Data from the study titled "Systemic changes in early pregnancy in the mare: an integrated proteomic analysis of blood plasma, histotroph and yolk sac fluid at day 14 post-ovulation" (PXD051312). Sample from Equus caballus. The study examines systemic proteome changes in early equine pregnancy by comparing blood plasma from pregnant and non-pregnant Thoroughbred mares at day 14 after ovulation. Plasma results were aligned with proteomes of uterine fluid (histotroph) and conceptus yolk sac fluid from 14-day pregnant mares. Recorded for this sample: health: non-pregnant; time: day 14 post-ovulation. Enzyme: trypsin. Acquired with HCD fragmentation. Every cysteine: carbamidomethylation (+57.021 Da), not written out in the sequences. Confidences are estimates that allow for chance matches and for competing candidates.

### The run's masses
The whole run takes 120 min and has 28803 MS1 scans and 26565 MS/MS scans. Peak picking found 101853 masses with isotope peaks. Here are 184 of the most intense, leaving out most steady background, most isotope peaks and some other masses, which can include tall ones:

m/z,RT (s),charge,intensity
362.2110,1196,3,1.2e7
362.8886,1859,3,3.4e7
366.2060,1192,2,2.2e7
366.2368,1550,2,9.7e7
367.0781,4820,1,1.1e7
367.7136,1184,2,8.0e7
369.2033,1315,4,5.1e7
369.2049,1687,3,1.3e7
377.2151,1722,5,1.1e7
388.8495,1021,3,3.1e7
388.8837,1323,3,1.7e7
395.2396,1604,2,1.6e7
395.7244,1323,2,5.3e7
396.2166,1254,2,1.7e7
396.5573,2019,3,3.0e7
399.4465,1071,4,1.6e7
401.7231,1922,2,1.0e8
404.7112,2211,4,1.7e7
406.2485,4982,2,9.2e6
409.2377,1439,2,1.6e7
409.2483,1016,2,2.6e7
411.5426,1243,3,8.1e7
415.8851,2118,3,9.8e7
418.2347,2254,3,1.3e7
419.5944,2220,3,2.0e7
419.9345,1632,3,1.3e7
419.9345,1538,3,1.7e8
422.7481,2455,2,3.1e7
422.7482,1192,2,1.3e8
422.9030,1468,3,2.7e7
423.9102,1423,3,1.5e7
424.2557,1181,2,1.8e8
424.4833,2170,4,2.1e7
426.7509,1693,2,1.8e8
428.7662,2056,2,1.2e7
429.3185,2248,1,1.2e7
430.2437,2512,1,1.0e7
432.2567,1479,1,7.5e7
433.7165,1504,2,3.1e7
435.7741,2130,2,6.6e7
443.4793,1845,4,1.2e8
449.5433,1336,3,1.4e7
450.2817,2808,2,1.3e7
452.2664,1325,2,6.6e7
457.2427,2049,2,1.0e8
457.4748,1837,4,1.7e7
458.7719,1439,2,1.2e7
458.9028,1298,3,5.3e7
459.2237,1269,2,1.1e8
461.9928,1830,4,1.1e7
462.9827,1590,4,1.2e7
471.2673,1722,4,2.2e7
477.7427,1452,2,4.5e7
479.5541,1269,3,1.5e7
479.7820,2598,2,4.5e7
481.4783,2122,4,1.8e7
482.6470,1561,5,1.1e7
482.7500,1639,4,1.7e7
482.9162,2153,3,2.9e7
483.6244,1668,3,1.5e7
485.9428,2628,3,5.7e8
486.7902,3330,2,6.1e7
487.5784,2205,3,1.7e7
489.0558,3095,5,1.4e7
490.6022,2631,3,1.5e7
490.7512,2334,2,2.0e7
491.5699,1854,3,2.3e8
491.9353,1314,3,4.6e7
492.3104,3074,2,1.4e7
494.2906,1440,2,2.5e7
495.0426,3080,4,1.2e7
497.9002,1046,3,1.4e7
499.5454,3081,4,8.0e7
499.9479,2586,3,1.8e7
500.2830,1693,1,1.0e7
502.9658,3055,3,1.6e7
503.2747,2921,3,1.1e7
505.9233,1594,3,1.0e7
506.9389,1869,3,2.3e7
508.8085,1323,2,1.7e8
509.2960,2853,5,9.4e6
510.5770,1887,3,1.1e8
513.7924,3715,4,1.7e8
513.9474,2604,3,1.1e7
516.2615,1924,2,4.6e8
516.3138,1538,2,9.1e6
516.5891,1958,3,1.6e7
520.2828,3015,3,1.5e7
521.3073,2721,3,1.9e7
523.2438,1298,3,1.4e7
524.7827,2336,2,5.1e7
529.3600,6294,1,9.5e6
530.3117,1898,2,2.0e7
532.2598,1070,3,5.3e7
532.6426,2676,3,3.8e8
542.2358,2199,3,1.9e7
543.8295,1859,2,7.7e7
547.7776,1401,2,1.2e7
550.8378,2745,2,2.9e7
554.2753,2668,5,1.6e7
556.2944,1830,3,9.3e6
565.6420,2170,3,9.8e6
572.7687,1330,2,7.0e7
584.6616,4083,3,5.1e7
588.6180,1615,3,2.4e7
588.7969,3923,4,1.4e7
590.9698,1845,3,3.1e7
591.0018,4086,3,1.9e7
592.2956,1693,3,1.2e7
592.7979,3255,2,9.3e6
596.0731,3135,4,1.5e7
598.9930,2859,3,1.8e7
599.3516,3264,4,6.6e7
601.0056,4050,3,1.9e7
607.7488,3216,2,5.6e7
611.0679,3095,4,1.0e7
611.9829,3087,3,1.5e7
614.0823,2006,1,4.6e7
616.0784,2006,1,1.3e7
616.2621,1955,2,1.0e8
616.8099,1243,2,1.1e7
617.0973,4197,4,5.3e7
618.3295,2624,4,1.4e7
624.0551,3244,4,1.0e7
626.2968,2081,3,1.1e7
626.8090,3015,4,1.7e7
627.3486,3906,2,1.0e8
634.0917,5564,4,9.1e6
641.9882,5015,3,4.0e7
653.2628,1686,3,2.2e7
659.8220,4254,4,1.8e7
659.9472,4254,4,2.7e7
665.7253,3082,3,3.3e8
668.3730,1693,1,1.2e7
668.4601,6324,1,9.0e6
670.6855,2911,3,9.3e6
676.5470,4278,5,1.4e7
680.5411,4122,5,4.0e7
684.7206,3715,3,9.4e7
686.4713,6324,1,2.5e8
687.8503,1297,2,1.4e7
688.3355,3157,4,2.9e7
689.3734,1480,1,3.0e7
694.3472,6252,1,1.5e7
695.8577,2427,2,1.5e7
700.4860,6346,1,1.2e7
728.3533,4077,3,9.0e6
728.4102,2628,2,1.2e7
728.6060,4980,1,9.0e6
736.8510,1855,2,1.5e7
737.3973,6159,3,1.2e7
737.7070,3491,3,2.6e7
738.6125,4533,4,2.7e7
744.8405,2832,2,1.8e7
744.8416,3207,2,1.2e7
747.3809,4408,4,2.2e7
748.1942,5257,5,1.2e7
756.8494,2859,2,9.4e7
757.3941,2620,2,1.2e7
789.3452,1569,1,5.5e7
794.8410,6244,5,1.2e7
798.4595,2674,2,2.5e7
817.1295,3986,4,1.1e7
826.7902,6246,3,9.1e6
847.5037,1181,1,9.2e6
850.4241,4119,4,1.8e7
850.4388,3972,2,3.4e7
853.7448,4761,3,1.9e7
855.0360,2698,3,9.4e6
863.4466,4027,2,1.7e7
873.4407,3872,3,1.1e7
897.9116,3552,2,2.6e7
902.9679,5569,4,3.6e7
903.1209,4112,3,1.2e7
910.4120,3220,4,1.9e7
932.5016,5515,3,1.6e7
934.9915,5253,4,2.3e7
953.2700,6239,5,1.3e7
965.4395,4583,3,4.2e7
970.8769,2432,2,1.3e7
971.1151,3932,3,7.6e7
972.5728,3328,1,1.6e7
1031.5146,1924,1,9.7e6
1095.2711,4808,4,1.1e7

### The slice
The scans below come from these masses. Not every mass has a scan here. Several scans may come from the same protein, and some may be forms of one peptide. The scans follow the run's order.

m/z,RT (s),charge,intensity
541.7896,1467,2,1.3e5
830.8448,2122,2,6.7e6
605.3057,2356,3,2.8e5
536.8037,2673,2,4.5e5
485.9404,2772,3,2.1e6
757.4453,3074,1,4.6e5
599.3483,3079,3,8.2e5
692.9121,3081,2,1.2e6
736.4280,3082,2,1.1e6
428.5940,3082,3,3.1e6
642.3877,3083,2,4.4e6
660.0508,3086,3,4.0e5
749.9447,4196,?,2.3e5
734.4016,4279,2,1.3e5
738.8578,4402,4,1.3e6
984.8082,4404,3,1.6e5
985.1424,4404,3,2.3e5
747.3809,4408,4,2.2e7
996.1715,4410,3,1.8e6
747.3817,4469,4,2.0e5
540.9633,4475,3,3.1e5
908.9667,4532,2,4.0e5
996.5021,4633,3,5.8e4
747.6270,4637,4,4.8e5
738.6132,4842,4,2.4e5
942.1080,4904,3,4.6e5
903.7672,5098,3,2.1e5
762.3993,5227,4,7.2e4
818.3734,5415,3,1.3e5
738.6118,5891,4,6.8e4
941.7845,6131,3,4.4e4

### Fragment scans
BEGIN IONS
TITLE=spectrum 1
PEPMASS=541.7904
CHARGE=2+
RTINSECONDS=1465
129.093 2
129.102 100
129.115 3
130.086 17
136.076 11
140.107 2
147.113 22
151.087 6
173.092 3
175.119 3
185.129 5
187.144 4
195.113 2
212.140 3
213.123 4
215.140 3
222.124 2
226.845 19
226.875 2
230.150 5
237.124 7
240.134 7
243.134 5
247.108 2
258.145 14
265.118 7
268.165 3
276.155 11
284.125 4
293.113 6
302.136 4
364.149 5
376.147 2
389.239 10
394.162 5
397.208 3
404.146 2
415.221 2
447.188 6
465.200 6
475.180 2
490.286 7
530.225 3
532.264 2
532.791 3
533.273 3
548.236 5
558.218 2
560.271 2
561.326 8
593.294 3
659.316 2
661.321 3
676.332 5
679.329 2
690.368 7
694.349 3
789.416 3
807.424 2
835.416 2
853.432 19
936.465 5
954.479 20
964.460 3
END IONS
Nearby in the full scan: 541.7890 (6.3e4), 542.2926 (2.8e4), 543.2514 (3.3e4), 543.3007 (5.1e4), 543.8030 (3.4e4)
Match: KTYEATLEK
Confidence: 0.99
Source protein: Albumin (ALB, P35747)
Fragment assignments: 129.102 (y1-H2O), 147.113 (y1), 954.479 (y8), 853.432 (y7), 130.086 (y1-NH3), 258.145 (y2-H2O), 136.076 (immonium Y), 276.155 (y2), 389.239 (y3), 561.326 (y5), 690.368 (y6), 490.286 (y4), 237.124 (internal TY-CO), 265.118 (internal TY), 293.113 (internal YE), 465.200 (internal TYEA), 936.465 (b8), 394.162 (internal TYE), 364.149 (internal YEA), 230.150 (b2), 676.332 (b6-H2O), 243.134 (internal LE), 302.136 (internal EAT), 187.144 (internal TL-CO), 213.123 (b2-NH3), 284.125 (internal EAT-H2O), 215.140 (internal TL), 533.273 (prec-NH3^2+), 532.791 (prec-H2O^2+), 173.092 (internal AT), 789.416 (b7-H2O), 694.349 (b6), 212.140 (b2-H2O), 593.294 (b5), 247.108 (internal TY-H2O), 807.424 (b7), 415.221 (internal EATL), 835.416 (y7-H2O)

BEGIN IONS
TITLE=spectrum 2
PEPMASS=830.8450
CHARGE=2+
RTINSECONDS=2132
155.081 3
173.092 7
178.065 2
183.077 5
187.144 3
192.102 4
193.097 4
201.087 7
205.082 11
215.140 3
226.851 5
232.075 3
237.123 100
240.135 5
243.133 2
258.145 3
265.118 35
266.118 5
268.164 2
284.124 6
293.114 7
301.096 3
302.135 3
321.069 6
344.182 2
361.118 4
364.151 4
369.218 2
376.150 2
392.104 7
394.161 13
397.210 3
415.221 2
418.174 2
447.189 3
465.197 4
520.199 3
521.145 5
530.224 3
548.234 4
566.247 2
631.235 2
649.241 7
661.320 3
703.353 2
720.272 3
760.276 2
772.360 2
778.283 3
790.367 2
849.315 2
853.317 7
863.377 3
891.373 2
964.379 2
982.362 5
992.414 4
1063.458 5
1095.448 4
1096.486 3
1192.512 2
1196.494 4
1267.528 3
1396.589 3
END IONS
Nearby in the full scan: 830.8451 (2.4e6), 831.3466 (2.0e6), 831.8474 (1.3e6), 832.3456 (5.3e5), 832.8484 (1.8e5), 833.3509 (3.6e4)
Match: TYEATLEKCCAEAD
Confidence: 0.99
Source protein: Albumin (ALB, P35747)
Fragment assignments: 237.123 (a2), 265.118 (b2), 394.161 (b3), 205.082 (y2), 173.092 (internal AT), 201.087 (internal EA), 293.114 (internal YE), 392.104 (internal CCA), 853.317 (y7), 321.069 (internal CC), 284.124 (internal EAT-H2O), 521.145 (internal CCAE), 982.362 (y8), 240.135 (internal EK-H2O), 183.077 (internal EA-H2O), 1095.448 (y9), 465.197 (b4), 361.118 (internal CAE), 1196.494 (y10), 364.151 (internal YEA), 1267.528 (y11), 661.320 (b6-H2O), 520.199 (internal KCCA), 302.135 (internal EAT), 215.140 (internal TL), 155.081 (internal AT-H2O), 232.075 (internal CA), 1396.589 (y12), 187.144 (internal TL-CO), 447.189 (b4-H2O), 258.145 (internal EK), 376.150 (b3-H2O), 415.221 (internal EATL), 344.182 (internal TLE), 566.247 (b5), 243.133 (internal LE), 418.174 (internal EKC), 790.367 (b7-H2O)

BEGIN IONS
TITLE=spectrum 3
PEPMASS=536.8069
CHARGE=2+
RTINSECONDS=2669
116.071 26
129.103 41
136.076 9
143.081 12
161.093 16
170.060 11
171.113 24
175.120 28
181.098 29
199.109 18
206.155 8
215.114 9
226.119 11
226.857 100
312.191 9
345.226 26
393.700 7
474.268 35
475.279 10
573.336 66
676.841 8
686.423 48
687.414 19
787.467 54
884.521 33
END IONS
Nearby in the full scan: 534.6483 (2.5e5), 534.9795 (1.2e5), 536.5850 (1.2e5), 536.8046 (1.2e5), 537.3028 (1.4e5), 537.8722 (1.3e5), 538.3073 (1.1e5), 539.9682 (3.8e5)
Match: STPTLVEIGR
Confidence: 0.90
Source protein: Albumin (ALB, P35747)
Fragment assignments: 573.336 (y5), 787.467 (y7), 686.423 (y6), 474.268 (y4), 884.521 (y8), 181.098 (internal TP-H2O), 175.120 (y1), 345.226 (y3), 171.113 (internal IG), 199.109 (internal TP), 161.093 (a2), 215.114 (y2-NH3), 312.191 (internal PTL)

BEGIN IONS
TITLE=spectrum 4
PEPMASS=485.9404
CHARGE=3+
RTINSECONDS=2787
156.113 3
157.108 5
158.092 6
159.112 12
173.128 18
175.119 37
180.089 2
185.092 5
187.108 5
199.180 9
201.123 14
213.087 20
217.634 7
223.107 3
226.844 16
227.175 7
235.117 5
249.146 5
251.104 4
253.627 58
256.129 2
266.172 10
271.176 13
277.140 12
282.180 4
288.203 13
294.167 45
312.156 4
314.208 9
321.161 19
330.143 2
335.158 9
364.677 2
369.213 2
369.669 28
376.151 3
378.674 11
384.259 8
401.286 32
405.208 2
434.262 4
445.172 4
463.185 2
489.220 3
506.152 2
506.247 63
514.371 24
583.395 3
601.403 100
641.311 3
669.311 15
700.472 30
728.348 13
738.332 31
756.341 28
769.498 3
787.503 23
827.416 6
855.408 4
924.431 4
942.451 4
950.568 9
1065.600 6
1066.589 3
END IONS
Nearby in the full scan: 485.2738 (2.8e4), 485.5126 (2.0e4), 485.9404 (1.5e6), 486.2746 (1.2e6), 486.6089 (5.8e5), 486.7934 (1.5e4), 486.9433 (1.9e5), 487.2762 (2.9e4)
Match: RHPDYSVSLLLR
Confidence: 0.99
Source protein: Albumin (ALB, P35747)
Fragment assignments: 601.403 (y5), 506.247 (b4), 253.627 (b4^2+), 294.167 (b2), 175.119 (y1), 401.286 (y3), 738.332 (b6-H2O), 700.472 (y6), 369.669 (b6-H2O^2+), 756.341 (b6), 514.371 (y4), 787.503 (y7), 213.087 (internal PD), 173.128 (internal SL-CO), 669.311 (b5), 201.123 (internal SL), 271.176 (y2-NH3), 728.348 (a6), 288.203 (y2), 277.140 (b2-NH3), 378.674 (b6^2+), 266.172 (a2), 314.208 (internal SLL), 199.180 (internal LL-CO), 335.158 (b5^2+), 950.568 (y8), 384.259 (y3-NH3), 227.175 (internal LL), 827.416 (a7), 158.092 (y1-NH3), 1065.600 (y9), 235.117 (internal HP), 185.092 (internal PD-CO), 187.108 (b3-H2O^2+), 157.108 (y1-H2O), 855.408 (b7), 251.104 (internal YS), 924.431 (b8-H2O), 376.151 (internal PDY), 641.311 (a5), 489.220 (b4-NH3), 583.395 (y5-H2O), 769.498 (y7-H2O), 223.107 (internal YS-CO), 463.185 (internal PDYS)

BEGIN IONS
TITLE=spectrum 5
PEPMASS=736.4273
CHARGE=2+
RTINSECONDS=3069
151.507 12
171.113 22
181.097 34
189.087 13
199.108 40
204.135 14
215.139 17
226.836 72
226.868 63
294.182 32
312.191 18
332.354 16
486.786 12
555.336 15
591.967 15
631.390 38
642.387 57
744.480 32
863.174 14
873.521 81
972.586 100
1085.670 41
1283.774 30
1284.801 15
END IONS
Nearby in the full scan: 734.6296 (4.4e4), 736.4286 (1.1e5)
Against scan 3, this peptide measures about 399.24 Da heavier. Shifted by that mass: scan 3's y3 to 744.480 (y7 here), y4 to 873.521 (y8 here), y5 to 972.586 (y9 here), y6 to 1085.670 (y10 here), y8 to 1283.774 (y12 here).
Match: STPTLVEIGRTLGK
Confidence: 0.99
Source protein: Albumin (ALB, P35747)
Fragment assignments: 972.586 (y9), 873.521 (y8), 642.387 (y12^2+), 1085.670 (y10), 199.108 (internal TP), 631.390 (y6), 181.097 (internal TP-H2O), 744.480 (y7), 294.182 (internal PTL-H2O), 1283.774 (y12), 171.113 (internal IG), 312.191 (internal PTL), 215.139 (internal TL), 204.135 (y2), 189.087 (b2), 486.786 (y9^2+)

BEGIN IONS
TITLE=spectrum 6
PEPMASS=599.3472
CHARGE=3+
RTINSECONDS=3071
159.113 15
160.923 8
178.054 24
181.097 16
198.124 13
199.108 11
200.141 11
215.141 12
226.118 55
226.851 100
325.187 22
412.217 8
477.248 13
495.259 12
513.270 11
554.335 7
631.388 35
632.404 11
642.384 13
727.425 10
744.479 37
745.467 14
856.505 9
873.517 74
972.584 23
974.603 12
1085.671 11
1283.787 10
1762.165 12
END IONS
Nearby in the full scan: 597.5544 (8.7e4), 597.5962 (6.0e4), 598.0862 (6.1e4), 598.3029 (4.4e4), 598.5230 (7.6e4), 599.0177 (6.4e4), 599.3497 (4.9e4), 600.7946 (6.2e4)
Against scan 5, this peptide measures about 324.18 Da heavier. Recurring here: that scan's y6, y7, y8, y9, y10, y12 and y12^2+. Moved by the same mass: that scan's b2 to 513.270 (b5 here).
Match: PQVSTPTLVEIGRTLGK
Confidence: 0.99
Source protein: Albumin (ALB, P35747)
Fragment assignments: 873.517 (y8), 226.118 (b2), 744.479 (y7), 631.388 (y6), 972.584 (y9), 325.187 (b3), 181.097 (internal TP-H2O), 159.113 (y3^2+), 642.384 (y12^2+), 198.124 (a2), 495.259 (b5-H2O), 215.141 (internal TL), 1085.671 (y10), 513.270 (b5), 199.108 (internal TP), 1283.787 (y12), 727.425 (y14-H2O^2+), 856.505 (y8-NH3), 412.217 (b4)

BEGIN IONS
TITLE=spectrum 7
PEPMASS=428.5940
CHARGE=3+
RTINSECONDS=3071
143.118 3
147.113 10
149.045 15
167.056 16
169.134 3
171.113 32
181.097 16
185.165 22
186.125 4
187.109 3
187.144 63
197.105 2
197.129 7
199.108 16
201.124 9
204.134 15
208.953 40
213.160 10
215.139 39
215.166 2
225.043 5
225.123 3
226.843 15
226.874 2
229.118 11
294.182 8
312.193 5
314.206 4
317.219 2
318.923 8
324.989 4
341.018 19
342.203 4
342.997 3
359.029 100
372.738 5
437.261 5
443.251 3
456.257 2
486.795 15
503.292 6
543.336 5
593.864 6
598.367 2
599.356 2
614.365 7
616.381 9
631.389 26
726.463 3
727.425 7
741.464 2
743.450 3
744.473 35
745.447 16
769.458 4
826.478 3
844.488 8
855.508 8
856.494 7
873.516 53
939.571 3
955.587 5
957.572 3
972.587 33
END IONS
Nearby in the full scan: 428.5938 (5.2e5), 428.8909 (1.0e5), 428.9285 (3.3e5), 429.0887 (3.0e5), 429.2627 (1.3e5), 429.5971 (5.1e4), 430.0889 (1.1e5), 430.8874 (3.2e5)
Against scan 5, this peptide measures about 188.08 Da lighter. The two peak together, so the shorter may have broken off the longer in the ion source. The peaks in common include scan 5's y2, y6, y7, y8, y9 and y9^2+.
Match: PTLVEIGRTLGK
Confidence: 0.99
Source protein: Albumin (ALB, P35747)
Fragment assignments: 187.144 (internal TL-CO), 873.516 (y8), 215.139 (internal TL), 744.473 (y7), 972.587 (y9), 171.113 (a2), 631.389 (y6), 185.165 (internal LV-CO), 199.108 (b2), 181.097 (b2-H2O), 486.795 (y9^2+), 204.134 (y2), 229.118 (internal VE), 147.113 (y1), 213.160 (internal LV), 201.124 (y4-NH3^2+), 855.508 (y8-H2O), 294.182 (b3-H2O), 197.129 (internal TL-H2O), 614.365 (y6-NH3), 856.494 (y8-NH3), 593.864 (y11^2+), 543.336 (y10^2+), 372.738 (y7^2+), 312.193 (b3), 437.261 (y8^2+), 314.206 (internal TLV), 186.125 (y2-H2O), 342.203 (internal LVE), 443.251 (internal TLVE), 187.109 (y2-NH3), 726.463 (y7-H2O), 317.219 (y3), 456.257 (internal EIGR)

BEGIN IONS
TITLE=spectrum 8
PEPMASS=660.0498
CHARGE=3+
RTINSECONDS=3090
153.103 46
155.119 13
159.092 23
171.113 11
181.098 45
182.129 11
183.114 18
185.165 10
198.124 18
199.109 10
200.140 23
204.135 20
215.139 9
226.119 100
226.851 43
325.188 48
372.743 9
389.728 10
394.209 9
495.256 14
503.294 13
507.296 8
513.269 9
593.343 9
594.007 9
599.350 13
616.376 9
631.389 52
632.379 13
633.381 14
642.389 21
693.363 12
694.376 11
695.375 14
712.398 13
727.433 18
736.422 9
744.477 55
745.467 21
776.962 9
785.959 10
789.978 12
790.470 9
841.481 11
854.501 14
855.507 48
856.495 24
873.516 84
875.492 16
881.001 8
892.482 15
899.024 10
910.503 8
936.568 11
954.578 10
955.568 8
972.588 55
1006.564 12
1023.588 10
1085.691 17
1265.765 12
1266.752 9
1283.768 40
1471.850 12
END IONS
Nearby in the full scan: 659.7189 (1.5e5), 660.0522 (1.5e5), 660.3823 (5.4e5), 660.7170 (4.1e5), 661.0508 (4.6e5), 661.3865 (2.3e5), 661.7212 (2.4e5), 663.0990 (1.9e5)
Against scan 6, this peptide measures about 182.11 Da heavier. Shared peaks include scan 6's y6, y7, y8, y9, y12 and y12^2+. Moved by the same mass: that scan's b3 to 507.296 (b5 here), b5 to 695.375 (b7 here).
Match: KAPQ[Ammonia-loss]VSTPTLVEIGRTLGK
Confidence: 0.75
Source protein: Albumin (ALB, P35747), if the peptide is right
Fragment assignments: 873.516 (y8), 972.588 (y9), 744.477 (y7), 631.389 (y6), 855.507 (y8-H2O), 181.098 (internal TP-H2O), 1283.768 (y12), 856.495 (y8-NH3), 200.140 (b2), 642.389 (y12^2+), 204.135 (y2), 183.114 (b2-NH3), 633.381 (y12-H2O^2+), 695.375 (b7), 1265.765 (y12-H2O), 1471.850 (y14), 1006.564 (b10), 694.376 (b14-NH3^2+), 182.129 (b2-H2O), 171.113 (internal IG), 841.481 (y16^2+), 954.578 (y9-H2O), 785.959 (y15^2+), 199.109 (internal TP), 215.139 (internal TL), 736.422 (y14^2+), 776.962 (y15-H2O^2+), 372.743 (y7^2+), 1266.752 (y12-NH3), 507.296 (b5), 881.001 (y17-H2O^2+), 955.568 (y9-NH3)

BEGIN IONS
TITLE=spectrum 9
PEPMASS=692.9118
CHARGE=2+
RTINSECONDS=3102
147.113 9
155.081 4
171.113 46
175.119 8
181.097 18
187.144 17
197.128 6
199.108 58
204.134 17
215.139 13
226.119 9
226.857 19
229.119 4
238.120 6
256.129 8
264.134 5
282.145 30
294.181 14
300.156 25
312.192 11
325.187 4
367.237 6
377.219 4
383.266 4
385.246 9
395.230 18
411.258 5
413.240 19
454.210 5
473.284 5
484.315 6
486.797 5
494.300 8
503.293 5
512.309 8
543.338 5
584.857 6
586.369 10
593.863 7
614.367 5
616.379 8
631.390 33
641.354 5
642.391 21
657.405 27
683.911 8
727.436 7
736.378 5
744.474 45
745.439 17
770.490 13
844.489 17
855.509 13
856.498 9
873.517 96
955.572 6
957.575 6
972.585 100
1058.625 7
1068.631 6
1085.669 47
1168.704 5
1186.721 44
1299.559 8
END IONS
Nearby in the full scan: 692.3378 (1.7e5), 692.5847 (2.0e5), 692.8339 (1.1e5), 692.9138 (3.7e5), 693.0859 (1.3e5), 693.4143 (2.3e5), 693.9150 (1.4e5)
Against scan 5, the neutral mass is about 87.03 Da lighter. The two peak together, so the shorter may have broken off the longer in the ion source. Recurring here: that scan's y2, y6, y7, y8, y9, y9^2+, y10 and y12^2+.
Match: TPTLVEIGRTLGK
Confidence: 0.99
Source protein: Albumin (ALB, P35747)
Fragment assignments: 972.585 (y9), 873.517 (y8), 199.108 (b2), 1085.669 (y10), 171.113 (a2), 744.474 (y7), 1186.721 (y11), 631.390 (y6), 282.145 (b3-H2O), 300.156 (b3), 642.391 (y12^2+), 413.240 (b4), 181.097 (b2-H2O), 395.230 (b4-H2O), 187.144 (internal TL-CO), 204.134 (y2), 294.181 (internal PTL-H2O), 215.139 (internal TL), 855.509 (y8-H2O), 312.192 (internal PTL), 147.113 (y1), 385.246 (a4), 856.498 (y8-NH3), 683.911 (prec-H2O^2+), 494.300 (b5-H2O), 512.309 (b5), 593.863 (y11^2+), 484.315 (a5), 584.857 (y11-H2O^2+), 197.128 (internal TL-H2O), 614.367 (y6-NH3), 543.338 (y10^2+), 641.354 (b6), 1168.704 (y11-H2O), 411.258 (internal PTLV), 486.797 (y9^2+), 229.119 (internal VE)

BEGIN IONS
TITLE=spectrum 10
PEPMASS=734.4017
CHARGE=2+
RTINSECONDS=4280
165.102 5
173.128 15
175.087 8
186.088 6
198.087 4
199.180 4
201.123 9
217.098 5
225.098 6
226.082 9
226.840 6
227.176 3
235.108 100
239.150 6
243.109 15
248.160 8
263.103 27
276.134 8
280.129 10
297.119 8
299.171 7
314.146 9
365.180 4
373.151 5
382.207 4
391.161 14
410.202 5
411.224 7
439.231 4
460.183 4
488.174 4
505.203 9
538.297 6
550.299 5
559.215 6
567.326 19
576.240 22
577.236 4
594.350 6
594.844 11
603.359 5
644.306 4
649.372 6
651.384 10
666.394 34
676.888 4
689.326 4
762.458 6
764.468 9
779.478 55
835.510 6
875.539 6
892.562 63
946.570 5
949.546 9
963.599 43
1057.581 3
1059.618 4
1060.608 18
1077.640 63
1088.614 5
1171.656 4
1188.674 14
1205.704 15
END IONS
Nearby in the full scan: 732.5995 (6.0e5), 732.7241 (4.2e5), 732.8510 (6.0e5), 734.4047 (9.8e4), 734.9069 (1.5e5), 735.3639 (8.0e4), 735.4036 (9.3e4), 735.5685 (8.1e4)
Match: DFQNALIVRYTK
Confidence: 0.99
Source protein: Albumin (ALB, P35747)
Fragment assignments: 235.108 (a2), 1077.640 (y9), 892.562 (y7), 779.478 (y6), 963.599 (y8), 666.394 (y5), 263.103 (b2), 576.240 (b5), 567.326 (y4), 1060.608 (y9-NH3), 1205.704 (y10), 243.109 (internal QN), 391.161 (b3), 1188.674 (y10-NH3), 594.844 (y10-NH3^2+), 314.146 (internal QNA), 505.203 (b4), 276.134 (internal FQ), 248.160 (y2), 411.224 (y3), 299.171 (internal NAL), 649.372 (y5-NH3), 186.088 (internal NA), 762.458 (y6-NH3), 875.539 (y7-NH3), 594.350 (y10-H2O^2+), 559.215 (b5-NH3), 373.151 (b3-H2O), 603.359 (y10^2+), 550.299 (y4-NH3), 946.570 (y8-NH3), 689.326 (b6), 199.180 (internal LI-CO), 488.174 (b4-NH3), 676.888 (y11^2+), 1057.581 (b9), 227.176 (internal LI)

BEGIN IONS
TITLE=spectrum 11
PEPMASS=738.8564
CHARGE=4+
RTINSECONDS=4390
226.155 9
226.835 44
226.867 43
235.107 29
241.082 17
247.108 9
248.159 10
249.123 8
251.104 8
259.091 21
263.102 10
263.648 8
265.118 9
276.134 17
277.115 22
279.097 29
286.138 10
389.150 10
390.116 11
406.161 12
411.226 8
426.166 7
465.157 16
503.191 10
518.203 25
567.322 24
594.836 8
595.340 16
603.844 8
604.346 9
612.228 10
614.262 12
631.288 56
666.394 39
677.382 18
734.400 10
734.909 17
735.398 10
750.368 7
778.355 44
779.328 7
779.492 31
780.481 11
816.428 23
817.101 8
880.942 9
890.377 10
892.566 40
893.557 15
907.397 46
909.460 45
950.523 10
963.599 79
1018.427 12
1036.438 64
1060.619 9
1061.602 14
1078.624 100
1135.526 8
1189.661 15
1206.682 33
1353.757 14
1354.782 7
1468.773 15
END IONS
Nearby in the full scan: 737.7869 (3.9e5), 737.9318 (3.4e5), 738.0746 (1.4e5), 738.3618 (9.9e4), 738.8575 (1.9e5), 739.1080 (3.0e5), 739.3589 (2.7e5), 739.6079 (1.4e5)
Relative to scan 10, this peptide measures about 1484.61 Da heavier. Shared peaks include scan 10's y2, y3, y4, y5, y7 and y8.
Match: KNCDLFEEVGEYDFQN[Deamidated]ALIVRYTK
Confidence: 0.99
Source protein: Albumin (ALB, P35747)
Fragment assignments: 1078.624 (y9), 963.599 (y8), 1036.438 (b8), 631.288 (b5), 907.397 (b7), 909.460 (y15^2+), 778.355 (b6), 892.566 (y7), 666.394 (y5), 1206.682 (y10), 235.107 (internal DF-CO), 279.097 (internal YD), 518.203 (b4), 567.322 (y4), 816.428 (y13^2+), 259.091 (internal EE), 677.382 (y11^2+), 241.082 (internal EE-H2O), 276.134 (internal FQ), 595.340 (y10-NH3^2+), 1468.773 (y12), 1189.661 (y10-NH3), 1061.602 (y9-NH3), 1353.757 (y11), 614.262 (b5-NH3), 1018.427 (b8-H2O), 406.161 (internal FEE), 389.150 (internal CDL), 890.377 (b7-NH3), 286.138 (internal EVG), 263.102 (internal DF), 503.191 (internal NCDL), 248.159 (y2), 880.942 (y14^2+), 604.346 (y10^2+ isotope), 265.118 (internal YT), 247.108 (internal YT-H2O), 1060.619 (y9-H2O), 251.104 (internal YD-CO), 594.836 (y10-H2O^2+), 1135.526 (b9), 603.844 (y10^2+), 411.226 (y3), 426.166 (internal YDF)

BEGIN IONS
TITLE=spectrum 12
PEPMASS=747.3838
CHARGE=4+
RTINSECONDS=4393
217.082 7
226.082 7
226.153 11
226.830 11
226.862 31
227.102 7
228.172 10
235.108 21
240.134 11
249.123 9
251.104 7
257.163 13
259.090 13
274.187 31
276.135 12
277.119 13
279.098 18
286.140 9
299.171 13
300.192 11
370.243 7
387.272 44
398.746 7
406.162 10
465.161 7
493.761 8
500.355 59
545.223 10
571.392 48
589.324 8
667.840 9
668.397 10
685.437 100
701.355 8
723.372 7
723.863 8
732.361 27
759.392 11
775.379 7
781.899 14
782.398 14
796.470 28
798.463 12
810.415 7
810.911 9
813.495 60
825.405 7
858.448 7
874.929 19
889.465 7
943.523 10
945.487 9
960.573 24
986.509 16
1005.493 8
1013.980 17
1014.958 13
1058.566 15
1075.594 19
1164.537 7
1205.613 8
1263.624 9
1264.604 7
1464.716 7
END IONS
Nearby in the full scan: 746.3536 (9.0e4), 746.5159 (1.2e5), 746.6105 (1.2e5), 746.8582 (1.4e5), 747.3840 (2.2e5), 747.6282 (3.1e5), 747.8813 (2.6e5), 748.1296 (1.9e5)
Match: SLVKKNCDLFEEVGEYDFQNALIVR
Confidence: 0.90
Source protein: Albumin (ALB, P35747)
Fragment assignments: 685.437 (y6), 813.495 (y7), 500.355 (y4), 571.392 (y5), 387.272 (y3), 274.187 (y2), 796.470 (y7-NH3), 732.361 (b12^2+), 960.573 (y8), 1075.594 (y9), 874.929 (b15^2+), 279.098 (internal YD), 1013.980 (b17^2+), 1058.566 (b9), 782.398 (b13^2+ isotope), 781.899 (b13^2+), 277.119 (internal FE), 259.090 (internal EE), 299.171 (internal NAL), 257.163 (y2-NH3), 276.135 (internal FQ), 300.192 (b3), 406.162 (internal FEE), 228.172 (internal VK), 945.487 (b8), 249.123 (internal FE-CO), 667.840 (b11^2+), 810.911 (b14^2+ isotope), 286.140 (internal EVG), 465.161 (internal GEYD), 810.415 (b14^2+), 370.243 (y3-NH3), 251.104 (internal YD-CO)

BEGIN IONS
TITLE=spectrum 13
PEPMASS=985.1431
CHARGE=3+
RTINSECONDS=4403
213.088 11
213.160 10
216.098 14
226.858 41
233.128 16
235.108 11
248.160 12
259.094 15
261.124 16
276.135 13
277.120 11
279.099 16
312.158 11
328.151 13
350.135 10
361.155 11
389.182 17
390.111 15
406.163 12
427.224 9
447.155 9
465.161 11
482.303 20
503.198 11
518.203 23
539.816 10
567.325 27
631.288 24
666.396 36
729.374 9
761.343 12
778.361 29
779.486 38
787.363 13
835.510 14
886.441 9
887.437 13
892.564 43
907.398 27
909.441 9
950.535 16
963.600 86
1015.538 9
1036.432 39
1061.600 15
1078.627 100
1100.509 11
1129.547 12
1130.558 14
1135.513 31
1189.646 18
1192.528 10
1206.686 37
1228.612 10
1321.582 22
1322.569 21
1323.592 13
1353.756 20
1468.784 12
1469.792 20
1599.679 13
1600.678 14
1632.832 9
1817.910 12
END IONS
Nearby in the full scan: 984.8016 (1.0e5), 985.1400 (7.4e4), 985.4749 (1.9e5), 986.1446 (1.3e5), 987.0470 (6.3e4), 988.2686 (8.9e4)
Match: KNCDLFEEVGEYDFQN[Deamidated]ALIVRYTK via the M+1 peak
Confidence: 0.90
Source protein: Albumin (ALB, P35747)
Fragment assignments: 1078.627 (y9), 963.600 (y8), 892.564 (y7), 1036.432 (b8), 779.486 (y6), 1206.686 (y10), 666.396 (y5), 1135.513 (b9), 778.361 (b6), 567.325 (y4), 907.398 (b7), 631.288 (b5), 518.203 (b4), 1321.582 (b11), 1469.792 (y12 isotope), 1353.756 (y11), 482.303 (y8^2+), 1189.646 (y10-NH3), 279.099 (internal YD), 259.094 (internal EE), 390.111 (internal NCD), 1061.600 (y9-NH3), 1600.678 (b13 isotope), 276.135 (internal FQ), 1599.679 (b13), 248.160 (y2), 1817.910 (y15), 1468.784 (y12), 406.163 (internal FEE), 277.120 (internal FE), 465.161 (internal GEYD), 1192.528 (b10), 213.160 (internal IV), 350.135 (internal GEY), 539.816 (y9^2+)

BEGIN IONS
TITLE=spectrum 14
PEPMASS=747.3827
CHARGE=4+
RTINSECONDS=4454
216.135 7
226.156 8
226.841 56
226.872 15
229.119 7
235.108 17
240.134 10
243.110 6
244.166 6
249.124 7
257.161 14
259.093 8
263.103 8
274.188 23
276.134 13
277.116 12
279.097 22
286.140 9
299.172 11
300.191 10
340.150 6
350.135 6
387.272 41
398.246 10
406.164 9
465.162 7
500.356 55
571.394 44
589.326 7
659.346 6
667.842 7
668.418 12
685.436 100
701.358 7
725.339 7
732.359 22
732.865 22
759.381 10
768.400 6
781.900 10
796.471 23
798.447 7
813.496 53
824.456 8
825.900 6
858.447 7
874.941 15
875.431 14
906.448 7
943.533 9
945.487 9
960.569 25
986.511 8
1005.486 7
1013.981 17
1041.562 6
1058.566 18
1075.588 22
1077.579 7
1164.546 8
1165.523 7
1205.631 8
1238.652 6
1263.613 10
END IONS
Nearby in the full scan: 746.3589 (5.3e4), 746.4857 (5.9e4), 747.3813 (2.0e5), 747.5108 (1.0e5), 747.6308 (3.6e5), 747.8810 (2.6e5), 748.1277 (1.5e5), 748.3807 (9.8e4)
The same precursor as scan 12. The peaks in common include scan 12's y2, y3, y4, y5, y6, y7, y8 and y9.
Match: SLVKKNCDLFEEVGEYDFQNALIVR
Confidence: 0.99
Source protein: Albumin (ALB, P35747)
Fragment assignments: 685.436 (y6), 500.356 (y4), 813.496 (y7), 571.394 (y5), 387.272 (y3), 960.569 (y8), 274.188 (y2), 796.471 (y7-NH3), 1075.588 (y9), 732.865 (b12^2+ isotope), 732.359 (b12^2+), 279.097 (internal YD), 1058.566 (b9), 1013.981 (b17^2+), 235.108 (internal DF-CO), 874.941 (b15^2+), 257.161 (y2-NH3), 276.134 (internal FQ), 277.116 (internal FE), 668.418 (y6-NH3), 299.172 (internal NAL), 781.900 (b13^2+), 300.191 (b3), 945.487 (b8), 406.164 (internal FEE), 943.533 (y8-NH3), 286.140 (internal EVG), 1205.631 (b10), 263.103 (internal DF), 259.093 (internal EE), 229.119 (internal DL), 465.162 (internal GEYD), 667.842 (b11^2+), 249.124 (internal FE-CO), 725.339 (b18^3+), 1238.652 (y10), 243.110 (internal QN), 350.135 (internal GEY)

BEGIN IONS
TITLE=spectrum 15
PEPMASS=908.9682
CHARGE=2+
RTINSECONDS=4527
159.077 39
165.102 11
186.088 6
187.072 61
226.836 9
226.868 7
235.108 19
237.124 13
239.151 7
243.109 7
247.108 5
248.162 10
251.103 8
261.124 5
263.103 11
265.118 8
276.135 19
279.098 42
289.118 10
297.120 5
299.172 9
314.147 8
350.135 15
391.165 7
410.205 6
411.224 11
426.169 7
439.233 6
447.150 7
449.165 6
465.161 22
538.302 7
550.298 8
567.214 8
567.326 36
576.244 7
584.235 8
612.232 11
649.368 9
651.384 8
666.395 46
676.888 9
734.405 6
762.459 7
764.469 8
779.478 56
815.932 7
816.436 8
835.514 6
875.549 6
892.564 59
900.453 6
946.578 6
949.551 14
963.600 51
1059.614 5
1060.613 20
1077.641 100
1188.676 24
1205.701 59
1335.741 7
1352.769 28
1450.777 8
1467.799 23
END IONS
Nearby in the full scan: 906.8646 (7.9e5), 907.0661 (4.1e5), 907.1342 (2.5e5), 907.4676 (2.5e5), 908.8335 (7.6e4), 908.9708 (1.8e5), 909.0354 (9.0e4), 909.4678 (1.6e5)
Relative to scan 10, the neutral mass is about 349.13 Da heavier. Recurring here: that scan's y4, y5, y6, y7, y8, y9, y10 and y11^2+. Shifted by that mass: scan 10's b2 to 612.232 (b5 here).
Match: GEYDFQNALIVRYTK
Confidence: 0.99
Source protein: Albumin (ALB, P35747)
Fragment assignments: 1077.641 (y9), 187.072 (b2), 1205.701 (y10), 892.564 (y7), 779.478 (y6), 963.600 (y8), 666.395 (y5), 279.098 (internal YD), 159.077 (a2), 567.326 (y4), 1352.769 (y11), 1188.676 (y10-NH3), 1467.799 (y12), 465.161 (b4), 1060.613 (y9-NH3), 235.108 (internal DF-CO), 276.135 (internal FQ), 350.135 (b3), 237.124 (internal YT-CO), 263.103 (internal DF), 612.232 (b5), 411.224 (y3), 248.162 (y2), 676.888 (y11^2+), 649.368 (y5-NH3), 299.172 (internal NAL), 550.298 (y4-NH3), 265.118 (internal YT), 1450.777 (y12-NH3), 251.103 (internal YD-CO), 584.235 (a5), 816.436 (y13^2+ isotope), 314.147 (internal QNA), 1335.741 (y11-NH3), 447.150 (b4-H2O), 426.169 (internal YDF), 762.459 (y6-NH3), 815.932 (y13^2+), 243.109 (internal QN), 186.088 (internal NA), 946.578 (y8-NH3), 734.405 (y12^2+), 900.453 (prec-NH3^2+), 247.108 (internal YT-H2O)

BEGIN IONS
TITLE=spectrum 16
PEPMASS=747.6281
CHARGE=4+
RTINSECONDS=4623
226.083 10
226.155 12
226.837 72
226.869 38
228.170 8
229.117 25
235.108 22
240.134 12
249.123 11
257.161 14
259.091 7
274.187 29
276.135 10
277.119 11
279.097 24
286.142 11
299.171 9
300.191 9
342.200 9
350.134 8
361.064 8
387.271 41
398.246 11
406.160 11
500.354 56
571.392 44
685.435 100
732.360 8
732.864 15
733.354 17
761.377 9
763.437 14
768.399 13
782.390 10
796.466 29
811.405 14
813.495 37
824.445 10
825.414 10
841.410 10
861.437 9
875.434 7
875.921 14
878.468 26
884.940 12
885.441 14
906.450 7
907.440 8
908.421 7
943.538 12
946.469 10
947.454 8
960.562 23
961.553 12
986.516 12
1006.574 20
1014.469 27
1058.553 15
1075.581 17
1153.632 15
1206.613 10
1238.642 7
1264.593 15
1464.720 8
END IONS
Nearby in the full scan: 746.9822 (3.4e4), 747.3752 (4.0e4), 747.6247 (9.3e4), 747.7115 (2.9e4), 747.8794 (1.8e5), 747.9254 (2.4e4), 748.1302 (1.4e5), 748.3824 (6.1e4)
Against scan 12, this peptide measures about 0.98 Da heavier. Recurring here: scan 12's y2, y3, y4, y5, y6, y7, y8 and y9. Moved by the same mass, divided by the ion's charge: scan 12's b8 to 946.469, b13^2+ to 782.390, b17^2+ to 1014.469.
Match: SLVKKN[Deamidated]CDLFEEVGEYDFQNALIVR
Confidence: 0.95
Source protein: Albumin (ALB, P35747)
Fragment assignments: 685.435 (y6), 500.354 (y4), 571.392 (y5), 387.271 (y3), 813.495 (y7), 274.187 (y2), 796.466 (y7-NH3), 1014.469 (b17^2+), 229.117 (internal DL), 279.097 (internal YD), 960.562 (y8), 1075.581 (y9), 1058.553 (y9-NH3), 257.161 (y2-NH3), 943.538 (y8-NH3), 277.119 (internal FE), 406.160 (internal FEE), 286.142 (internal EVG), 249.123 (internal FE-CO), 782.390 (b13^2+), 946.469 (b8), 1206.613 (b10), 276.135 (internal FQ), 299.171 (internal NAL), 300.191 (b3), 228.170 (internal VK), 350.134 (internal GEY), 1238.642 (y10), 259.091 (internal EE)

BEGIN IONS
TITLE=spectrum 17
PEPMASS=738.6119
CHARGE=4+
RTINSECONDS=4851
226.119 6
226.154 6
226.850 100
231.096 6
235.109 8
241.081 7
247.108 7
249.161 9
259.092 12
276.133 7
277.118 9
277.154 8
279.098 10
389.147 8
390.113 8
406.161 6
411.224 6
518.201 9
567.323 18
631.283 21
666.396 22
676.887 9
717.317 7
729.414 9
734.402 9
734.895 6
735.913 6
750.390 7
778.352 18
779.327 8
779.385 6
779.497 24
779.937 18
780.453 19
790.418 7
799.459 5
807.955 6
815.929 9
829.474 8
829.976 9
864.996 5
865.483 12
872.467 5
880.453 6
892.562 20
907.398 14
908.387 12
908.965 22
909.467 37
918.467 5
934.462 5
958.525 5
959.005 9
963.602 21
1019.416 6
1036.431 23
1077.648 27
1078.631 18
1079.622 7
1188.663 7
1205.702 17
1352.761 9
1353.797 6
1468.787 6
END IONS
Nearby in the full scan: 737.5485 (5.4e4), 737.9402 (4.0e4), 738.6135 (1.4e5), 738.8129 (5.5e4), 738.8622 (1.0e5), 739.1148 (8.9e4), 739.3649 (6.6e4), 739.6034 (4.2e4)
Compared with scan 11, this peptide measures about 0.98 Da lighter. The peaks in common include that scan's b6, b7, b8, y3, y4, y5, y7 and y8. Moved by the same mass, divided by the ion's charge: that scan's y9 to 1077.648, y10 to 1205.702, y11 to 1352.761, y11^2+ to 676.887, y13^2+ to 815.929.
Match: KNCDLFEEVGEYDFQNALIVRYTK
Confidence: 0.99
Source protein: Albumin (ALB, P35747)
Fragment assignments: 909.467 (y15^2+ isotope), 1077.648 (y9), 1036.431 (b8), 908.965 (y15^2+), 666.396 (y5), 963.602 (y8), 631.283 (b5), 892.562 (y7), 778.352 (b6), 567.323 (y4), 1205.702 (y10), 907.398 (b7), 734.402 (y12^2+), 518.201 (b4), 676.887 (y11^2+), 815.929 (y13^2+), 1352.761 (y11), 389.147 (internal CDL), 1188.663 (y10-NH3), 880.453 (y14^2+), 411.224 (y3), 226.119 (b2-NH3), 406.161 (internal FEE), 1019.416 (b8-NH3)

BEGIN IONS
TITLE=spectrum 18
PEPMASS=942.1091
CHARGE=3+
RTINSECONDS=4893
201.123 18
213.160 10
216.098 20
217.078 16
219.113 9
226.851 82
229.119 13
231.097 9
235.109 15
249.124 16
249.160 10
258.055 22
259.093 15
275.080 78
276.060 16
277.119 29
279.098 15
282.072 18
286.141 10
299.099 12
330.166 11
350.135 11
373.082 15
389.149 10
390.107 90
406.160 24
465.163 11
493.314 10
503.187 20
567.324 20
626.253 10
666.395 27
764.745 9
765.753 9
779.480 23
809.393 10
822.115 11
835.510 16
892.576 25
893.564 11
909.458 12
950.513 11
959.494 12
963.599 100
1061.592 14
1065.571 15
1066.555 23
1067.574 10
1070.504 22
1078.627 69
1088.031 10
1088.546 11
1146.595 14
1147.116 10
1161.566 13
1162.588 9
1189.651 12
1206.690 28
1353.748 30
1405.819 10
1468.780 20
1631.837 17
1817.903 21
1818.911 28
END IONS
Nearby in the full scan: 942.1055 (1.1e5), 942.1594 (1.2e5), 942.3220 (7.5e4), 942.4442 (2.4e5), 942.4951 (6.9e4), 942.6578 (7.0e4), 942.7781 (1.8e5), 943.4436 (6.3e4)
Compared with scan 11, this peptide measures about 128.09 Da lighter. The peaks in common include scan 11's y4, y5, y8, y9, y10, y11, y12 and y15^2+. Moved by the same mass: that scan's b4 to 390.107 (b3 here), b5 to 503.187 (b4 here).
Match: NCDLFEEVGEYDFQN[Deamidated]ALIVRYTK
Confidence: 0.99
Source protein: Albumin (ALB, P35747)
Fragment assignments: 963.599 (y8), 390.107 (b3), 275.080 (b2), 1078.627 (y9), 1353.748 (y11), 277.119 (internal FE), 1206.690 (y10), 1818.911 (y15 isotope), 666.395 (y5), 406.160 (internal FEE), 779.480 (y6), 258.055 (b2-NH3), 1817.903 (y15), 1468.780 (y12), 503.187 (b4), 567.324 (y4), 201.123 (internal DL-CO), 1631.837 (y13), 249.124 (internal FE-CO), 373.082 (b3-NH3), 259.093 (internal EE), 279.098 (internal YD), 1061.592 (y9-NH3), 229.119 (internal DL), 1161.566 (y19^2+), 909.458 (y15^2+), 1189.651 (y10-NH3), 465.163 (internal GEYD), 350.135 (internal GEY), 389.149 (internal CDL), 213.160 (internal IV), 286.141 (internal EVG), 1088.031 (y18^2+), 231.097 (internal EE-CO)

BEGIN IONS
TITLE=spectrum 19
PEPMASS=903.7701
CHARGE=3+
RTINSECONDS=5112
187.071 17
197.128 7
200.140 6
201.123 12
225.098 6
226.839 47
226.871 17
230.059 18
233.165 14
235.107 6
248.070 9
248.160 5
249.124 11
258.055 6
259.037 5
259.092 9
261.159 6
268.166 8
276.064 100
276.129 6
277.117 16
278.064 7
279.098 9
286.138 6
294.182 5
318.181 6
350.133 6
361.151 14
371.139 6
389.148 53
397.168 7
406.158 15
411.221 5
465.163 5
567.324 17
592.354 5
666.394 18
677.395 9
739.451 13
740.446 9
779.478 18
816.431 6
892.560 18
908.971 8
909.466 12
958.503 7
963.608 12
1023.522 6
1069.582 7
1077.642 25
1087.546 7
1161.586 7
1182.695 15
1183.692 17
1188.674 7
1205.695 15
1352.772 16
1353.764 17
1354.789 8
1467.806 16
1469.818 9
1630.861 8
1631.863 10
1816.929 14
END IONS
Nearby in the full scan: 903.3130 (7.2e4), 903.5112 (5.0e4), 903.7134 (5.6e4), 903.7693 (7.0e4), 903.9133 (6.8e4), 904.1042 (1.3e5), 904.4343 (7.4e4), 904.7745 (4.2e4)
Relative to scan 17, this peptide measures about 242.13 Da lighter. Recurring here: that scan's y4, y5, y7, y8, y9, y10, y11 and y15^2+. Shifted by that mass: scan 17's b4 to 276.064 (b2 here), b5 to 389.148 (b3 here).
Match: CDLFEEVGEYDFQNALIVRYTK
Confidence: 0.99
Source protein: Albumin (ALB, P35747)
Fragment assignments: 276.064 (b2), 389.148 (b3), 1077.642 (y9), 666.394 (y5), 779.478 (y6), 892.560 (y7), 187.071 (internal GE), 567.324 (y4), 277.117 (internal FE), 1467.806 (y12), 1352.772 (y11), 1205.695 (y10), 406.158 (internal FEE), 1816.929 (y15), 233.165 (internal LF-CO), 361.151 (a3), 963.608 (y8), 909.466 (y15^2+ isotope), 249.124 (internal FE-CO), 1631.863 (y13 isotope), 259.092 (internal EE), 279.098 (internal YD), 248.070 (a2), 1630.861 (y13), 908.971 (y15^2+), 1188.674 (y10-NH3), 958.503 (y16^2+), 1087.546 (y18^2+), 371.139 (b3-H2O), 258.055 (b2-H2O), 261.159 (internal LF), 350.133 (internal GEY), 286.138 (internal EVG), 248.160 (y2), 411.221 (y3), 465.163 (internal GEYD)

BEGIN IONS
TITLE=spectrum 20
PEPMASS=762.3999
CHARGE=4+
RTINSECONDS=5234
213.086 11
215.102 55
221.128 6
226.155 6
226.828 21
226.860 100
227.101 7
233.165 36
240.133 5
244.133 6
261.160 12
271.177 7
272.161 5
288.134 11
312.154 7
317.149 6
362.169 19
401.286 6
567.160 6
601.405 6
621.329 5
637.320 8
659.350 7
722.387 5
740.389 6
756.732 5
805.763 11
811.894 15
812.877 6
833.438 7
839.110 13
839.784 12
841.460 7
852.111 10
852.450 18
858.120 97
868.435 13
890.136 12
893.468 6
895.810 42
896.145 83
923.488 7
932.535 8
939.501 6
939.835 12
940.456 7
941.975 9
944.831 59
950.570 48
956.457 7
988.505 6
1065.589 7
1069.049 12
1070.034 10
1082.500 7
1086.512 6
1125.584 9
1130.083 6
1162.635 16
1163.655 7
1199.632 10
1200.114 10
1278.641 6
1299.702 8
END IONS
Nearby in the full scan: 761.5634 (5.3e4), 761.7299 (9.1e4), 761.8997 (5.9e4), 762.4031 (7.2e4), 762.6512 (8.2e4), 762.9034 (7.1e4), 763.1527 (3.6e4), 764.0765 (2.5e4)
Relative to scan 4, the neutral mass is about 1590.77 Da heavier. The peaks in common include scan 4's y3, y5, y8 and y9.
Match: DVFLGTFLYEYSRRHPDYSVSLLLR
Confidence: 0.99
Source protein: Albumin (ALB, P35747)
Fragment assignments: 858.120 (y21^3+), 896.145 (y22^3+ isotope), 944.831 (y23^3+), 215.102 (b2), 950.570 (y8), 895.810 (y22^3+), 233.165 (internal FL-CO), 362.169 (b3), 1162.635 (y10), 839.110 (y20^3+), 261.160 (internal FL), 1069.049 (y17-NH3^2+), 213.086 (internal PD), 1125.584 (y18-NH3^2+), 1299.702 (y11), 1065.589 (y9), 271.177 (y2-NH3), 841.460 (y14-NH3^2+), 401.286 (y3), 601.405 (y5), 893.468 (b8), 621.329 (y15^3+), 272.161 (internal LGT)

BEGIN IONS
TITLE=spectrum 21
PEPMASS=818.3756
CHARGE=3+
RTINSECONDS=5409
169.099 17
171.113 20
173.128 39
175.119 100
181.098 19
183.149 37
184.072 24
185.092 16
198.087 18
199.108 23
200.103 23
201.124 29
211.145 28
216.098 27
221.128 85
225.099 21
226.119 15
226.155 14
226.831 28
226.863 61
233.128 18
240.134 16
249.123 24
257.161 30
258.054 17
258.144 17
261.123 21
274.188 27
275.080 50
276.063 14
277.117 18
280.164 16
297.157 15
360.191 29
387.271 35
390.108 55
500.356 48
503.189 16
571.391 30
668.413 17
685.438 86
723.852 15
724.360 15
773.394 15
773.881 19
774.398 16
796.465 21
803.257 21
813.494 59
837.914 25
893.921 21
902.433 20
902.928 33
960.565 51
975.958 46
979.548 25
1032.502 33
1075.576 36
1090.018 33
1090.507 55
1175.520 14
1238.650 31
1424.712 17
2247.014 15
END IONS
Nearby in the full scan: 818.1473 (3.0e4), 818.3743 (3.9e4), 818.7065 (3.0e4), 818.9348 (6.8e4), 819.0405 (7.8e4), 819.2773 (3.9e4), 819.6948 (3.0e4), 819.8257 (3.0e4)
Relative to scan 14, the neutral mass is about 533.40 Da lighter. The peaks in common include that scan's y3, y4, y5, y6, y7, y8, y9 and y10.
Match: NCDLFEEVGEYDFQNALIVR with a sodium ion in place of a proton (+21.982 Da); the site is not settled
Confidence: 0.90
Source protein: Albumin (ALB, P35747)
Fragment assignments: 175.119 (y1), 685.438 (y6), 813.494 (y7), 390.108 (b3), 960.565 (y8), 275.080 (b2), 500.356 (y4), 975.958 (y16^2+), 1075.576 (y9), 387.271 (y3), 1090.018 (y18^2+), 1032.502 (y17^2+), 902.928 (y15^2+ isotope), 1238.650 (y10), 571.391 (y5), 257.161 (y2-NH3), 274.188 (y2), 837.914 (y14^2+), 249.123 (internal FE-CO), 796.465 (y7-NH3), 893.921 (y15-NH3^2+), 902.433 (y15^2+), 277.117 (internal FE), 668.413 (y6-NH3), 258.054 (b2-NH3), 503.189 (b4), 724.360 (y12^2+ isotope), 723.852 (y12^2+), 773.394 (y13^2+), 276.063 (internal CD)

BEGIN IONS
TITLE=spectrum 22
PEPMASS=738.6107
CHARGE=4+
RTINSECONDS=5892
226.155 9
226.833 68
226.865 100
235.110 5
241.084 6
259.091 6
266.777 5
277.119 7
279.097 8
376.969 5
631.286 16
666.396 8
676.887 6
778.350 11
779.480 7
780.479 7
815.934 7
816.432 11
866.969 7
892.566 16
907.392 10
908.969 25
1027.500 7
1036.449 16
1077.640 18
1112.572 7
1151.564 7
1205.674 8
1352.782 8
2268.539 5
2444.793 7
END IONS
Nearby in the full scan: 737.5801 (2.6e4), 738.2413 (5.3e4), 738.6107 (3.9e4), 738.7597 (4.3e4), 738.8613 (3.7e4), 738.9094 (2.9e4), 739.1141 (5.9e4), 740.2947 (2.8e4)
The same precursor as scan 17, but 17 min later. The peaks in common include scan 17's b8, y5, y7, y9, y11, y11^2+, y13^2+ and y15^2+.
Match: KNCDLFEEVGEYDFQNALIVRYTK
Confidence: 0.90
Source protein: Albumin (ALB, P35747)
Fragment assignments: 908.969 (y15^2+), 1077.640 (y9), 631.286 (b5), 1036.449 (b8), 892.566 (y7), 778.350 (b6), 816.432 (y13^2+ isotope), 907.392 (b7), 666.396 (y5), 1352.782 (y11), 779.480 (y6), 815.934 (y13^2+), 676.887 (y11^2+)

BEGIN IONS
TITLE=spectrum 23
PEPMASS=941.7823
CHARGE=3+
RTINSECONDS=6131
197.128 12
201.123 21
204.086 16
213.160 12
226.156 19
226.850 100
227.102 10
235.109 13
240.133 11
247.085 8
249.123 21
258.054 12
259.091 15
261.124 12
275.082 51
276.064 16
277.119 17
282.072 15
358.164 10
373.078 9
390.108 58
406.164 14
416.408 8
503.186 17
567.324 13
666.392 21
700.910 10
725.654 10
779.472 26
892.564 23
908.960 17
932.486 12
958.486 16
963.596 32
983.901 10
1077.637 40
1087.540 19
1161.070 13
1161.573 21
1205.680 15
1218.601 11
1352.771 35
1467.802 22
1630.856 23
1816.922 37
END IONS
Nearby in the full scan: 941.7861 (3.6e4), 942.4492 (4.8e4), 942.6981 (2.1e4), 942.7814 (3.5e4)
Against scan 18, the neutral mass is about 0.98 Da lighter. The peaks in common include that scan's b2, b3, b4, y4, y5, y6 and y8. Shifted by that mass: that scan's y9 to 1077.637, y11 to 1352.771, y12 to 1467.802, y13 to 1630.856, y15 to 1816.922.
Match: NCDLFEEVGEYDFQNALIVRYTK
Confidence: 0.99
Source protein: Albumin (ALB, P35747)
Fragment assignments: 390.108 (b3), 275.082 (b2), 1077.637 (y9), 1816.922 (y15), 1352.771 (y11), 963.596 (y8), 779.472 (y6), 1630.856 (y13), 892.564 (y7), 1467.802 (y12), 666.392 (y5), 249.123 (internal FE-CO), 1161.573 (y19^2+ isotope), 1087.540 (y18^2+), 277.119 (internal FE), 908.960 (y15^2+), 503.186 (b4), 276.064 (internal CD), 958.486 (y16^2+), 259.091 (internal EE), 1205.680 (y10), 1161.070 (y19^2+), 567.324 (y4), 258.054 (b2-NH3), 213.160 (internal IV), 373.078 (b3-NH3), 247.085 (a2)

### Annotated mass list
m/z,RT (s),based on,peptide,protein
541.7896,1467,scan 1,KTYEATLEK,ALB
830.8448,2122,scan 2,TYEATLEKCCAEAD,ALB
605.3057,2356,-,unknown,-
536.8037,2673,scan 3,STPTLVEIGR,ALB
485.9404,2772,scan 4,RHPDYSVSLLLR,ALB
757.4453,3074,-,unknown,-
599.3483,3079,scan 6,PQVSTPTLVEIGRTLGK,ALB
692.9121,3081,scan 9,TPTLVEIGRTLGK,ALB
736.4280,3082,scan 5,STPTLVEIGRTLGK,ALB
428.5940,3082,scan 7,PTLVEIGRTLGK,ALB
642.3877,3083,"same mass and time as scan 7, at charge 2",PTLVEIGRTLGK,ALB
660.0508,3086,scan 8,KAPQ[Ammonia-loss]VSTPTLVEIGRTLGK (uncertain),"ALB, if the peptide is right"
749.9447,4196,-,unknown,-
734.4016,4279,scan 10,DFQNALIVRYTK,ALB
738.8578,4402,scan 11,KNCDLFEEVGEYDFQN[Deamidated]ALIVRYTK,ALB
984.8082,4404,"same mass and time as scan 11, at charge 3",KNCDLFEEVGEYDFQN[Deamidated]ALIVRYTK,ALB
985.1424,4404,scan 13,KNCDLFEEVGEYDFQN[Deamidated]ALIVRYTK via the M+1 peak,ALB
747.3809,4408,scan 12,SLVKKNCDLFEEVGEYDFQNALIVR,ALB
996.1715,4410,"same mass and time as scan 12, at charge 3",SLVKKNCDLFEEVGEYDFQNALIVR,ALB
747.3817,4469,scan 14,SLVKKNCDLFEEVGEYDFQNALIVR,ALB
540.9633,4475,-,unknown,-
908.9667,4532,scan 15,GEYDFQNALIVRYTK,ALB
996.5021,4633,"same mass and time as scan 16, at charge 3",SLVKKN[Deamidated]CDLFEEVGEYDFQNALIVR,ALB
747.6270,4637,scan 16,SLVKKN[Deamidated]CDLFEEVGEYDFQNALIVR,ALB
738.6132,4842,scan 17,KNCDLFEEVGEYDFQNALIVRYTK,ALB
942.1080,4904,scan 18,NCDLFEEVGEYDFQN[Deamidated]ALIVRYTK,ALB
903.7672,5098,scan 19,CDLFEEVGEYDFQNALIVRYTK,ALB
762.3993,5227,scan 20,DVFLGTFLYEYSRRHPDYSVSLLLR,ALB
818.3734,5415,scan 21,"NCDLFEEVGEYDFQNALIVR and a sodium ion in place of a proton (+21.982 Da), position not fixed by the fragments",ALB
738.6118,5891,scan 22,KNCDLFEEVGEYDFQNALIVRYTK,ALB
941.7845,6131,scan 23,NCDLFEEVGEYDFQNALIVRYTK,ALB

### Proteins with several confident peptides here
- Scans 1, 2, 3, 4, 5, 6, 7, 9, 10, 11, 12, 13, 14, 15, 16, 17, 18, 19, 20, 21, 22 and 23: 16 peptides of Albumin (ALB, P35747). These scans cover residues 347-371, 374-388, 409-436 and 439-455 of its 607 residues. Scan 8 may belong here too.